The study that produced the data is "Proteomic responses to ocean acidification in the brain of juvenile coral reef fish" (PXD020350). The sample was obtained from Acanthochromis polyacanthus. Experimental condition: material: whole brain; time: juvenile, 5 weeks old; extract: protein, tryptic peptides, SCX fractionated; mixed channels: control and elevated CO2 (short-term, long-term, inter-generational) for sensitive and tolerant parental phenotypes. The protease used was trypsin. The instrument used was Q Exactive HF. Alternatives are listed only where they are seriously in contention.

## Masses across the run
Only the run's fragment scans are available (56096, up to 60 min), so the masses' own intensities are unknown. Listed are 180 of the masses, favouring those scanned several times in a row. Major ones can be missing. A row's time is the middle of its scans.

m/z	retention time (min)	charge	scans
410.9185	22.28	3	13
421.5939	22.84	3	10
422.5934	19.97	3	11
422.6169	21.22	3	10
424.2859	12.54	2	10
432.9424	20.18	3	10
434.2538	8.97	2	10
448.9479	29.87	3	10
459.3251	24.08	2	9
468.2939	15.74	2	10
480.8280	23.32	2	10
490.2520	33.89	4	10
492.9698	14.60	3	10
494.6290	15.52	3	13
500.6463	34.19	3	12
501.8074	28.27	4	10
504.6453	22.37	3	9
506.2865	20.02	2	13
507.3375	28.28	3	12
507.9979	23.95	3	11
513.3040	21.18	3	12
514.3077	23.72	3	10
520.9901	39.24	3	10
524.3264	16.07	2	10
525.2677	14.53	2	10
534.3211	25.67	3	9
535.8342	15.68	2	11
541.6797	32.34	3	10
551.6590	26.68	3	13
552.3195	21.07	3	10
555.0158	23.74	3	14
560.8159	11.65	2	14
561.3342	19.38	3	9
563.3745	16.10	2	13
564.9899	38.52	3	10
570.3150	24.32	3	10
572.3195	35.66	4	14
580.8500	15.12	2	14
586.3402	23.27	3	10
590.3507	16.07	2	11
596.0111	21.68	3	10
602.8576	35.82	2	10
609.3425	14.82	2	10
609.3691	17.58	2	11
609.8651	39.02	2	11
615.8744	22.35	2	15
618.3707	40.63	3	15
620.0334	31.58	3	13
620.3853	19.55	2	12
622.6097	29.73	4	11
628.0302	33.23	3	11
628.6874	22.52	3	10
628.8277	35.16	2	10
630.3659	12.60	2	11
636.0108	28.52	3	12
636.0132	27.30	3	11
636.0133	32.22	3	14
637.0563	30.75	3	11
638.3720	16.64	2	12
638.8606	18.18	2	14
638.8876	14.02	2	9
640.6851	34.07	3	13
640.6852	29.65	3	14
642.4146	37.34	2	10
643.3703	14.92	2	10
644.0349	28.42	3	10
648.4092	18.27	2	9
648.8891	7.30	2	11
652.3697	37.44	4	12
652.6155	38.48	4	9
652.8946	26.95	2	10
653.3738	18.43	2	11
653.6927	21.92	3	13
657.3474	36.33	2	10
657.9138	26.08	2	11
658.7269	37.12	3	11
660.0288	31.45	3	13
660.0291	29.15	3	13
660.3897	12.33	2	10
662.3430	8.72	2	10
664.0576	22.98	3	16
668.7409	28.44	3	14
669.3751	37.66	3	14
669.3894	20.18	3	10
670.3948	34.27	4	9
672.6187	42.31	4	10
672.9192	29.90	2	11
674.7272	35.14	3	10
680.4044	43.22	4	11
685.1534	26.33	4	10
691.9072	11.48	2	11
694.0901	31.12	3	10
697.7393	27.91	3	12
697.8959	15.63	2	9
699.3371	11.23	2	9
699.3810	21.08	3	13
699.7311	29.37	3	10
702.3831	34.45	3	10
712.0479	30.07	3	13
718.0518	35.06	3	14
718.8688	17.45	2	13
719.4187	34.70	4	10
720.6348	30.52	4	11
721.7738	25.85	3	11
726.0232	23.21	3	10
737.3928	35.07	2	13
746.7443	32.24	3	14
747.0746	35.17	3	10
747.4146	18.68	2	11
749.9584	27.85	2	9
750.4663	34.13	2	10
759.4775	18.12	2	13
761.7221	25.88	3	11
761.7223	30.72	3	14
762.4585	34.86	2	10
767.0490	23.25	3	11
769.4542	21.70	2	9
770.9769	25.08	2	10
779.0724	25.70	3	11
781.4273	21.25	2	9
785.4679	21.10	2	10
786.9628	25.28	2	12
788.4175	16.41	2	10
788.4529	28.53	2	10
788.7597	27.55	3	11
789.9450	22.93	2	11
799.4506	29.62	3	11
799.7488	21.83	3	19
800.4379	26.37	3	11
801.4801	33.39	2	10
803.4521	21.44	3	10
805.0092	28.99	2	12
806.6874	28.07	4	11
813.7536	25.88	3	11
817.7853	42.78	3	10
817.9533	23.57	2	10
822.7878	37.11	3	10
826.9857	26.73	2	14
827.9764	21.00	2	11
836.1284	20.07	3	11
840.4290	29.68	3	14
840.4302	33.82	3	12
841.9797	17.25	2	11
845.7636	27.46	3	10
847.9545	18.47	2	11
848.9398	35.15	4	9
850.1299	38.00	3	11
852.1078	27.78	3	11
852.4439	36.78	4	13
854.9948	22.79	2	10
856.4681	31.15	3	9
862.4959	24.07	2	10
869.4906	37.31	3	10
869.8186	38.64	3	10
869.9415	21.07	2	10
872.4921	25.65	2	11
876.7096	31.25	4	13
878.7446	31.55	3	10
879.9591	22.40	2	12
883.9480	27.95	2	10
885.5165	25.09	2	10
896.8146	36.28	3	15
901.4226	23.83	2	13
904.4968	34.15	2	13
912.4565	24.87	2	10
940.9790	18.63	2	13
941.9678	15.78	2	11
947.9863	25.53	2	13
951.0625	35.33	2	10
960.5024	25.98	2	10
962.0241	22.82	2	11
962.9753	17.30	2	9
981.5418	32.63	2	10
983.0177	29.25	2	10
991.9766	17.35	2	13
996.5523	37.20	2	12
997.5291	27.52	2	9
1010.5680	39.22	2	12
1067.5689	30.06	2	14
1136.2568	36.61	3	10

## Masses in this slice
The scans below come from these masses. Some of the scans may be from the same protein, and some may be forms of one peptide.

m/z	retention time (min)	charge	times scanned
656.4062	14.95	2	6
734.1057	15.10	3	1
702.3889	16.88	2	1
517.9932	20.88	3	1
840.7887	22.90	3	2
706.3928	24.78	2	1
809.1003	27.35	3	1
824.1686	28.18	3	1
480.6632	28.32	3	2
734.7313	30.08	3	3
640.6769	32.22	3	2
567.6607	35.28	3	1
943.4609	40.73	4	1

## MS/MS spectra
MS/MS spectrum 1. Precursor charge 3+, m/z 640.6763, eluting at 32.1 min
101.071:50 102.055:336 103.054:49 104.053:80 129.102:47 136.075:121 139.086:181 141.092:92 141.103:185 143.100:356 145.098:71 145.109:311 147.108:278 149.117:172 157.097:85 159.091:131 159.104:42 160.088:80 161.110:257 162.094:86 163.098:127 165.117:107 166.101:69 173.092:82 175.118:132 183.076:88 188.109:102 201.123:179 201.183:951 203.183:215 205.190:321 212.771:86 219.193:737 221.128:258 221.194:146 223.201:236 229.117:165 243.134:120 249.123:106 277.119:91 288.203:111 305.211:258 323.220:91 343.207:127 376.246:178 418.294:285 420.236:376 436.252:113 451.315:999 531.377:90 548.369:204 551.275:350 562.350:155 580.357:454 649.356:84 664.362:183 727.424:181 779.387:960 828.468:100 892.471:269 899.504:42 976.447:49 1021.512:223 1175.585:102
Identified fragments:
  451.32 y1
  779.39 b4
  580.36 y2
  420.24 b1
  551.28 b2
  102.06 imm E
  892.47 b5
  305.21 whole tag
  1021.51 b6
  664.36 b3
  727.42 y3
  562.35 y2-H2O
  1175.59 b8-H2O
  828.47 y4
  104.05 imm M
  899.50 y5
Interpretation: (+304.21)-DMIDLEATFEK(+304.21)
Estimated confidence: confident
Protein: V-type proton ATPase subunit a (A0A3Q1FWF9)

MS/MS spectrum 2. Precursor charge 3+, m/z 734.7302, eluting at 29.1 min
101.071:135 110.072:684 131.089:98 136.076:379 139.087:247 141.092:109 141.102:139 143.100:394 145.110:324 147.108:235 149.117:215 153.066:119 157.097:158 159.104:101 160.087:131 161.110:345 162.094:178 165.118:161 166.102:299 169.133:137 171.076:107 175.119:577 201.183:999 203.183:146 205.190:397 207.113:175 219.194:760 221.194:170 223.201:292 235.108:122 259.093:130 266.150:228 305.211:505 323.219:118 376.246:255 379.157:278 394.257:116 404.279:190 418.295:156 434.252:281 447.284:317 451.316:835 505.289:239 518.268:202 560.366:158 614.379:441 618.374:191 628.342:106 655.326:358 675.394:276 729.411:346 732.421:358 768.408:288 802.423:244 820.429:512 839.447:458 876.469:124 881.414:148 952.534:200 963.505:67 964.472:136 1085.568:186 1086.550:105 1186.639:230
Identified fragments:
  110.07 imm H
  175.12 y1
  820.43 b5
  305.21 whole tag
  839.45 y7
  655.33 y5
  768.41 y6
  434.25 b1
  802.42 b5-H2O
  505.29 b2
  1186.64 y10
  518.27 y4
  952.53 y8
  618.37 b3
  1085.57 b8-H2O
  101.07 imm Q
  876.47 y16-NH3++
Interpretation: (+304.21)-EAIDSPVSFLALHNQTR
Estimated confidence: confident
Protein: ATP-dependent helicase RENT1 (A0A3Q1FPW5)

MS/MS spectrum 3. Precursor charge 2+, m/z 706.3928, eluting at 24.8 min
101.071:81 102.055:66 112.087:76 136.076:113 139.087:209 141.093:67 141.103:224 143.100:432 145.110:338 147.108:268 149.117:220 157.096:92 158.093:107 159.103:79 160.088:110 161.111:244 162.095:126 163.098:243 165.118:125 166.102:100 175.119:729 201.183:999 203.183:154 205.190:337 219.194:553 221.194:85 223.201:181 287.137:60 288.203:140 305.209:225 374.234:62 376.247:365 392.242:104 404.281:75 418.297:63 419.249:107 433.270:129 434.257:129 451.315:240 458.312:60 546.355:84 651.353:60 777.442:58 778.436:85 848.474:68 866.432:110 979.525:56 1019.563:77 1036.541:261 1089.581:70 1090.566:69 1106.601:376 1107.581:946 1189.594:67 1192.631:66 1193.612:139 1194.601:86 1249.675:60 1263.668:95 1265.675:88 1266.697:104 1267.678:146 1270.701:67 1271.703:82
Identified fragments:
  175.12 y1
  376.25 b1
  1036.54 y9
  433.27 b2
  866.43 y7
  158.09 y1-NH3
  546.36 b3
  101.07 imm Q
  112.09 imm R-NH3
  848.47 b6
  102.06 imm E
  287.14 y2-NH3
  651.35 y5
  979.53 y8
Interpretation: (+304.21)-AGLSQSLFER
Estimated confidence: confident
Protein: ATP-dependent helicase RENT1 (A0A3Q1FPW5)

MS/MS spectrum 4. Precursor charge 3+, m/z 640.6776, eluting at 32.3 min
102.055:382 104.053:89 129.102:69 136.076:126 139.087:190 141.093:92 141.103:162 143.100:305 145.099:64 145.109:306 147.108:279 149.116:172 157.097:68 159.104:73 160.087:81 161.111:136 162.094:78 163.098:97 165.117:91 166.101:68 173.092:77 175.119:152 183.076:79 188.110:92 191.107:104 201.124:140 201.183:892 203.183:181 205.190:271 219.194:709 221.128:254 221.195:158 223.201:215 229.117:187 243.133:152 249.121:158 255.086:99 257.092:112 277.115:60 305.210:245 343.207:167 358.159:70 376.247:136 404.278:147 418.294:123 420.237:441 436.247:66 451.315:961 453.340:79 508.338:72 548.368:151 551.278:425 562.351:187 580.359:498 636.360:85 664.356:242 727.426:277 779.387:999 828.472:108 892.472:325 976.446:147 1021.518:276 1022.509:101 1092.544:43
Same precursor as scan 1 and at about the same time. The peaks in common include scan 1's b3, b4, b5, b6, y1, y2, y3 and y4.
Identified fragments:
  779.39 b4
  451.32 y1
  580.36 y2
  420.24 b1
  551.28 b2
  102.06 imm E
  892.47 b5
  727.43 y3
  1021.52 b6
  305.21 whole tag
  664.36 b3
  562.35 y2-H2O
  828.47 y4
  104.05 imm M
  636.36 a3
  358.16 internal DLE
  1092.54 b7
Interpretation: (+304.21)-DMIDLEATFEK(+304.21)
Estimated confidence: confident
Protein: V-type proton ATPase subunit a (A0A3Q1FWF9)

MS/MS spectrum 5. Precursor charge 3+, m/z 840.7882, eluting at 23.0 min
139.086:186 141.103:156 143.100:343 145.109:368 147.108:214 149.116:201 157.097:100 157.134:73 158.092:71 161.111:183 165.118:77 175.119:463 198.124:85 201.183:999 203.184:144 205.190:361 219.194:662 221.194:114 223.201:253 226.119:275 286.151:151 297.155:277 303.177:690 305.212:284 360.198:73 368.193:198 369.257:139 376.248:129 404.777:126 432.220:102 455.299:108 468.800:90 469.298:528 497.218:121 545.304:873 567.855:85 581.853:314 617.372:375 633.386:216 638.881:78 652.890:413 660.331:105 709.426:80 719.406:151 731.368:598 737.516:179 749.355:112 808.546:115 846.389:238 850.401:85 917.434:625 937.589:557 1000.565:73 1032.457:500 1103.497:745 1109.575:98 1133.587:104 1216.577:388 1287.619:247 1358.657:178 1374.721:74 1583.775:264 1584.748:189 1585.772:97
Identified fragments:
  545.30 y4
  1103.50 y10
  303.18 y2
  917.43 y8
  731.37 y6
  937.59 b3
  469.30 b3++
  1032.46 y9
  175.12 y1
  652.89 b7++
  1216.58 y11
  617.37 b6++
  581.85 b5++
  305.21 whole tag
  297.16 internal PQA
  226.12 internal PQ
  1583.78 y15
  1287.62 y12
  846.39 y7
  368.19 internal PQAA
  737.52 b1
  1358.66 y13
  286.15 y2-NH3
  369.26 b1++
  404.78 b2++
  808.55 b2
  660.33 y5
  432.22 y3
  1109.58 b16++
  198.12 internal PQ-CO
  709.43 b8++
  158.09 y1-NH3
Interpretation: (+304.21)-K(+304.21)AEPQAALADADADLEQR
Estimated confidence: confident
Protein: Charged multivesicular body protein 2A (A0A3Q1HQ43)

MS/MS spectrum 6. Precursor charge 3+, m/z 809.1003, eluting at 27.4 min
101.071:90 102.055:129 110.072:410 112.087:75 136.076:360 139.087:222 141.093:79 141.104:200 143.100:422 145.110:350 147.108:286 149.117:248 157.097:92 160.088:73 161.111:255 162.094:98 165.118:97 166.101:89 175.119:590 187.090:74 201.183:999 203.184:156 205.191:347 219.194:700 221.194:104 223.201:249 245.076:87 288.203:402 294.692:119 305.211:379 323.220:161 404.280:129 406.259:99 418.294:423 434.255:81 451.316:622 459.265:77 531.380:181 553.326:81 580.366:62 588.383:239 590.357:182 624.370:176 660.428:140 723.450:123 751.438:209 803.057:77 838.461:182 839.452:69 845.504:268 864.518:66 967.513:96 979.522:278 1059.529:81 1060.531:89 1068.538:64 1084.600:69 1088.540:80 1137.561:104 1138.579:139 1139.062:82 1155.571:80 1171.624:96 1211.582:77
Identified fragments:
  451.32 y1
  110.07 imm H
  305.21 whole tag
  136.08 imm Y
  588.38 y2
  751.44 y3
  838.46 b5
  624.37 b3
  102.06 imm E
  294.69 y2++
  1137.56 b8-H2O
  406.26 b1
  967.51 b6
  1171.62 y7
  553.33 b2
  1155.57 b8
  1084.60 y6
  864.52 y4
  1068.54 b7
Interpretation: (+304.21)-TFAVDETSVSGYIYHK(+304.21)
Estimated confidence: confident
Protein: ATP-dependent helicase RENT1 (A0A3Q1FPW5)

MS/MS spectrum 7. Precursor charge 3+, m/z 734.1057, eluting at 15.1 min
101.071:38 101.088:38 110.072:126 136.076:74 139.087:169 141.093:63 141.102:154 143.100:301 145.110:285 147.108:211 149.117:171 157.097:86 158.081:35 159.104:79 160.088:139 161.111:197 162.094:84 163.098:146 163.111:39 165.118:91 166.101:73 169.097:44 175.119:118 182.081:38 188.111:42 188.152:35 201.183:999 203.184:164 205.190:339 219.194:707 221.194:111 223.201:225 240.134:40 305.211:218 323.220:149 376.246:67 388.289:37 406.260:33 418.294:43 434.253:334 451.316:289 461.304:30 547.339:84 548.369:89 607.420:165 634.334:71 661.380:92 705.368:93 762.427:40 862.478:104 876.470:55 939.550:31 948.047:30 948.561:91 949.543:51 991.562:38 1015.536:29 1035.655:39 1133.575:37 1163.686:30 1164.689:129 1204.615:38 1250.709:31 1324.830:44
Identified fragments:
  434.25 b1
  451.32 y1
  305.21 whole tag
  661.38 b3
  547.34 b2
  876.47 b5
  1324.83 y6
  762.43 b4
  1204.62 b8
  101.07 imm Q
  1133.58 b7
  406.26 a1
Interpretation: (+304.21)-EINTNQEALK(+304.21)K(+304.21)
Estimated confidence: probable
Protein: V-type proton ATPase subunit a (A0A3Q1FWF9)

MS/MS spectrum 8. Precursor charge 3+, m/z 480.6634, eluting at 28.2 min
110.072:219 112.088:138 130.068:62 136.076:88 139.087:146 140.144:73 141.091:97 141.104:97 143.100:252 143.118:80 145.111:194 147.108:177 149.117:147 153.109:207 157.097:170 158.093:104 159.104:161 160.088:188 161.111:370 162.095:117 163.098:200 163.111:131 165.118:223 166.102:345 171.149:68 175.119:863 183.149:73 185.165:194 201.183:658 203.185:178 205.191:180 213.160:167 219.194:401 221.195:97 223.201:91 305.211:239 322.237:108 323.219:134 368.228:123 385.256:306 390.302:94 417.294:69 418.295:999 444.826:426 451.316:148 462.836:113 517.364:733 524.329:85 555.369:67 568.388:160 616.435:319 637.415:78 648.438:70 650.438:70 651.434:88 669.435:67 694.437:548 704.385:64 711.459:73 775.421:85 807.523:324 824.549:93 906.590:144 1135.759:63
Identified fragments:
  418.30 b1
  175.12 y1
  517.36 b2
  694.44 y6-NH3
  807.52 y7-NH3
  616.44 b3
  385.26 y3
  305.21 whole tag
  568.39 b8-NH3++
  906.59 y8-NH3
  112.09 imm R-NH3
  368.23 y3-NH3
  158.09 y1-NH3
  390.30 a1
  824.55 y7
  524.33 y4-NH3
  637.42 y5-NH3
  711.46 y6
  1135.76 b8-NH3
Interpretation: (+304.21)-LVVLGIRPIR
Estimated confidence: confident
Protein: ATP-dependent helicase RENT1 (A0A3Q1FPW5)

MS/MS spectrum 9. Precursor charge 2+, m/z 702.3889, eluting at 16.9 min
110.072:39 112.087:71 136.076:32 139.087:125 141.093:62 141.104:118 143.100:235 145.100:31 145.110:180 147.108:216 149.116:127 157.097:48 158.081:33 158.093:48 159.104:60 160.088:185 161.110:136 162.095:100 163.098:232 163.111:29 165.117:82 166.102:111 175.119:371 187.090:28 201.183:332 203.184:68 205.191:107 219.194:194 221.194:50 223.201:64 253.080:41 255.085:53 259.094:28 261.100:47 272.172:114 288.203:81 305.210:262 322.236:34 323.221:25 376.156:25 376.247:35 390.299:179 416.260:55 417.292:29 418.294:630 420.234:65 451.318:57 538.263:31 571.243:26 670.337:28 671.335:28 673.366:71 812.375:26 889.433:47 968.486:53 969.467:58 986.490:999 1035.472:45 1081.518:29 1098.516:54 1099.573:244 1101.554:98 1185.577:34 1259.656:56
Identified fragments:
  986.49 y8
  418.29 b1
  175.12 y1
  305.21 whole tag
  390.30 a1
  288.20 y2
  673.37 y5
  112.09 imm R-NH3
  969.47 y8-NH3
  416.26 y3
  968.49 y8-H2O
  158.09 y1-NH3
  889.43 y7
Interpretation: (+304.21)-IPSEQEQLR
Estimated confidence: confident
Protein: ATP-dependent helicase RENT1 (A0A3Q1FPW5)

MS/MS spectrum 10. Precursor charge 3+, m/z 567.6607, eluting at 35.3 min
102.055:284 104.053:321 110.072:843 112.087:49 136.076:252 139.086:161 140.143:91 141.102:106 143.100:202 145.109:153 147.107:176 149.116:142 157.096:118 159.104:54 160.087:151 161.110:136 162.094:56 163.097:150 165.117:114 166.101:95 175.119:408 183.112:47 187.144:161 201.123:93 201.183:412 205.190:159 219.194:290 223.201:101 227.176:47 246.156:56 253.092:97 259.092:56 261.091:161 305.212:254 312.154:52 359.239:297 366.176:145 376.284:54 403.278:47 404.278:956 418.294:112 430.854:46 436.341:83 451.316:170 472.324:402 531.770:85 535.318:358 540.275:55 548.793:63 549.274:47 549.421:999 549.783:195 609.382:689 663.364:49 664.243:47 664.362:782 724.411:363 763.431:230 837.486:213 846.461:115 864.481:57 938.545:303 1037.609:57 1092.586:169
Identified fragments:
  404.28 b1
  110.07 imm H
  664.36 b3
  609.38 y5
  175.12 y1
  472.32 y4
  724.41 y6
  535.32 b2
  104.05 imm M
  938.55 y8
  359.24 y3
  102.06 imm E
  305.21 whole tag
  763.43 b4
  837.49 y7
  1092.59 b7
  261.09 internal ME
  366.18 internal LDH
  846.46 b5-H2O
  253.09 internal DH
  201.12 internal VT
  864.48 b5
  1037.61 y9
  246.16 y2
  376.28 a1
  112.09 imm R-NH3
  183.11 internal VT-H2O
  227.18 internal LL
Interpretation: (+304.21)-VMEVTLDHLLAR
Estimated confidence: confident
Protein: Arginase (A0A3Q1G9N1)

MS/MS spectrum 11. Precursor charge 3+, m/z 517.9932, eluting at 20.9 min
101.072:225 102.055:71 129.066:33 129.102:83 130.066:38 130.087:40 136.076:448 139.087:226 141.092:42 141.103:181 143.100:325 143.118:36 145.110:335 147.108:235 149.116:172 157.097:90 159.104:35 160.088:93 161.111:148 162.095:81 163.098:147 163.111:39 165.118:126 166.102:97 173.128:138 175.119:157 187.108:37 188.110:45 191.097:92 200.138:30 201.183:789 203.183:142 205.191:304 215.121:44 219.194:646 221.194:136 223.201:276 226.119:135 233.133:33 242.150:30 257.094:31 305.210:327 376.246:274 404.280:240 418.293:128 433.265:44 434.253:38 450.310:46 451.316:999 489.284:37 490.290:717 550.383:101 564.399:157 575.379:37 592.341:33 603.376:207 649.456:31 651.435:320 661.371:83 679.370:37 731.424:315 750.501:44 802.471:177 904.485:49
Identified fragments:
  451.32 y1
  490.29 b2
  305.21 whole tag
  651.44 y3
  731.42 b4
  376.25 b1
  101.07 imm Q
  603.38 b3
  802.47 b5
  564.40 y2
  750.50 y4
  575.38 a3
Interpretation: (+304.21)-ANIQAVSLK(+304.21)
Estimated confidence: confident
Protein: Charged multivesicular body protein 2A (A0A3Q1HQ43)

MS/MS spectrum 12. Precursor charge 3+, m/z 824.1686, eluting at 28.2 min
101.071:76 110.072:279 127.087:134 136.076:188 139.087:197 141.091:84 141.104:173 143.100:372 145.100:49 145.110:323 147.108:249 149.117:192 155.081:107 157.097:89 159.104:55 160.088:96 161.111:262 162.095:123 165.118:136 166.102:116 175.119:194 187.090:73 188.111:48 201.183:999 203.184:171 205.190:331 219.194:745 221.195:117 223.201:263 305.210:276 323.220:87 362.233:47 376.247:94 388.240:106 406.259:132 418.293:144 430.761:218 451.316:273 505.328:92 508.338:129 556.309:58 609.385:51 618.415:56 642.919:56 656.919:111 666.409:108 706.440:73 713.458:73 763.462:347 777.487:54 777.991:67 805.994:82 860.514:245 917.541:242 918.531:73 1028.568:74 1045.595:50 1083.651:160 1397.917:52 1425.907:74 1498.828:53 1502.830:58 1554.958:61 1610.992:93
Identified fragments:
  763.46 y5
  305.21 whole tag
  451.32 y1
  860.51 y6
  917.54 y7
  430.76 y6++
  406.26 b1
  508.34 y2
  656.92 b9++
  666.41 y4
  1610.99 b12
  505.33 b2
  805.99 b12++
  101.07 imm Q
  1425.91 b10
  1028.57 y8-NH3
  713.46 b10++
  918.53 y15-NH3++
  777.99 b11++ M+1
  618.42 b3
  777.49 b11++
  1397.92 a10
  609.39 y3
  1045.60 y8
Interpretation: (+304.21)-TVLQRPLSLIQGPPGTGK(+304.21)
Estimated confidence: confident
Protein: ATP-dependent helicase RENT1 (A0A3Q1FPW5)

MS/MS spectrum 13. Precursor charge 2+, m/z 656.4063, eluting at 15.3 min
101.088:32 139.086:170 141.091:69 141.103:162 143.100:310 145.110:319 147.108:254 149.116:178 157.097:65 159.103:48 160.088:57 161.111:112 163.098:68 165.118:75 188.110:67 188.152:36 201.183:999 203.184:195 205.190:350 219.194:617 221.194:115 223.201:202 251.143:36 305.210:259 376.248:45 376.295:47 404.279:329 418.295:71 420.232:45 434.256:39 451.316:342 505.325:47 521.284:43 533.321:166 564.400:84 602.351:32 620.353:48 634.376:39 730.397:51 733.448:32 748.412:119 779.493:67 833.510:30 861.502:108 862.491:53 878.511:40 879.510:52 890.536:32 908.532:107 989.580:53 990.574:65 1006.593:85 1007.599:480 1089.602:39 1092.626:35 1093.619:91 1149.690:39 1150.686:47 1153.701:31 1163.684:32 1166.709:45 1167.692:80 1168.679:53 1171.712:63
Identified fragments:
  451.32 y1
  404.28 b1
  305.21 whole tag
  748.41 b5
  861.50 b6
  908.53 y6
  564.40 y2
  730.40 b5-H2O
Interpretation: (+304.21)-VSADALK(+304.21)
Estimated confidence: unlikely
Also possible: (+304.21)-LSGADLK(+304.21) (unlikely)

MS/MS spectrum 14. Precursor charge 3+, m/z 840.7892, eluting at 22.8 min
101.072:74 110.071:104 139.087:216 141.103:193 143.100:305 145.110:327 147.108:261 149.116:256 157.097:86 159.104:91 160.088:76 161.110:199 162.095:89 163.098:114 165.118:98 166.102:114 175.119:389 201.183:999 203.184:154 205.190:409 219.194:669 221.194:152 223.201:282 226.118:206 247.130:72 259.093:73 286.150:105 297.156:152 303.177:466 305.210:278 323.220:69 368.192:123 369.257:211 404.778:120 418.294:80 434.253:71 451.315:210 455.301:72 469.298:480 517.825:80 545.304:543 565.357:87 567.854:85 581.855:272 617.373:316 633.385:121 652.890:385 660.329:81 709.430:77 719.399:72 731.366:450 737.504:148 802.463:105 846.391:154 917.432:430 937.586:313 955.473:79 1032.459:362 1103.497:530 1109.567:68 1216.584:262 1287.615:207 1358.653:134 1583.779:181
The same precursor as scan 5 and at about the same time. The peaks in common include that scan's y7, y8, y9, y10, y11, y12, y13 and y15.
Identified fragments:
  545.30 y4
  1103.50 y10
  469.30 b3++
  303.18 y2
  731.37 y6
  917.43 y8
  175.12 y1
  652.89 b7++
  1032.46 y9
  617.37 b6++
  937.59 b3
  305.21 whole tag
  581.86 b5++
  1216.58 y11
  369.26 b1++
  1287.62 y12
  226.12 internal PQ
  1583.78 y15
  846.39 y7
  297.16 internal PQA
  737.50 b1
  1358.65 y13
  368.19 internal PQAA
  404.78 b2++
  802.46 b10++
  286.15 y2-NH3
  660.33 y5
  517.83 b4++
  709.43 b8++
  101.07 imm Q
Interpretation: (+304.21)-K(+304.21)AEPQAALADADADLEQR
Estimated confidence: confident
Protein: Charged multivesicular body protein 2A (A0A3Q1HQ43)

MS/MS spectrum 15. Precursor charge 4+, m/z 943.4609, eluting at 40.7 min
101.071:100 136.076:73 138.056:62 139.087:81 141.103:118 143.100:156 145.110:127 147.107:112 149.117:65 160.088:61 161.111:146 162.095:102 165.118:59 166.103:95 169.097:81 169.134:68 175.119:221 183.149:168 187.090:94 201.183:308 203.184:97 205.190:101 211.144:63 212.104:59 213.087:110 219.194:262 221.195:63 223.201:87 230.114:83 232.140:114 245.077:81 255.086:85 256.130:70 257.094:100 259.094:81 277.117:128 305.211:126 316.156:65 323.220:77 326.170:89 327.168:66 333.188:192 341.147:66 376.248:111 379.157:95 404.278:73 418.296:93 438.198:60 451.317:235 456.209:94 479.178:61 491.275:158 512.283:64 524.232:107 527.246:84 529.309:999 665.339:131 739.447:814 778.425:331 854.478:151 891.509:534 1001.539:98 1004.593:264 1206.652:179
Identified fragments: nothing assigned
Interpretation: no confident match

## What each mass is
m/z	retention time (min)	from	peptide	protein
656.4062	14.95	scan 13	(+304.21)-VSADALK(+304.21) (only a guess)	-
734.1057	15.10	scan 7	(+304.21)-EINTNQEALK(+304.21)K(+304.21)	V-type proton ATPase subunit a (A0A3Q1FWF9)
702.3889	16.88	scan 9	(+304.21)-IPSEQEQLR	ATP-dependent helicase RENT1 (A0A3Q1FPW5)
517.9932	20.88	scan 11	(+304.21)-ANIQAVSLK(+304.21)	Charged multivesicular body protein 2A (A0A3Q1HQ43)
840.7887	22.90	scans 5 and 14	(+304.21)-K(+304.21)AEPQAALADADADLEQR	Charged multivesicular body protein 2A (A0A3Q1HQ43)
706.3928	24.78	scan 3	(+304.21)-AGLSQSLFER	ATP-dependent helicase RENT1 (A0A3Q1FPW5)
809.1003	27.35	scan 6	(+304.21)-TFAVDETSVSGYIYHK(+304.21)	ATP-dependent helicase RENT1 (A0A3Q1FPW5)
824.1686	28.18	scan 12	(+304.21)-TVLQRPLSLIQGPPGTGK(+304.21)	ATP-dependent helicase RENT1 (A0A3Q1FPW5)
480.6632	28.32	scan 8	(+304.21)-LVVLGIRPIR	ATP-dependent helicase RENT1 (A0A3Q1FPW5)
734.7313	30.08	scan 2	(+304.21)-EAIDSPVSFLALHNQTR	ATP-dependent helicase RENT1 (A0A3Q1FPW5)
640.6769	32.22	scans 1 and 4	(+304.21)-DMIDLEATFEK(+304.21)	V-type proton ATPase subunit a (A0A3Q1FWF9)
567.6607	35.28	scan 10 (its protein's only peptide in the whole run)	(+304.21)-VMEVTLDHLLAR	Arginase (A0A3Q1G9N1) (rests on one peptide)
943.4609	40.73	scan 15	unlabelled	-

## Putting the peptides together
- Scans 1, 4 and 7: 2 peptides of V-type proton ATPase subunit a (A0A3Q1FWF9). These scans cover residues 93-103 and 110-120 of its 841 residues.
- Scans 2, 3, 6, 8, 9 and 12: 6 peptides of ATP-dependent helicase RENT1 (A0A3Q1FPW5). These scans cover residues 224-232, 408-423, 460-477, 529-545 and 657-676 of its 1113 residues.
- Scans 5, 11 and 14: 2 peptides of Charged multivesicular body protein 2A (A0A3Q1HQ43). These scans cover residues 81-89 and 196-213 of its 220 residues.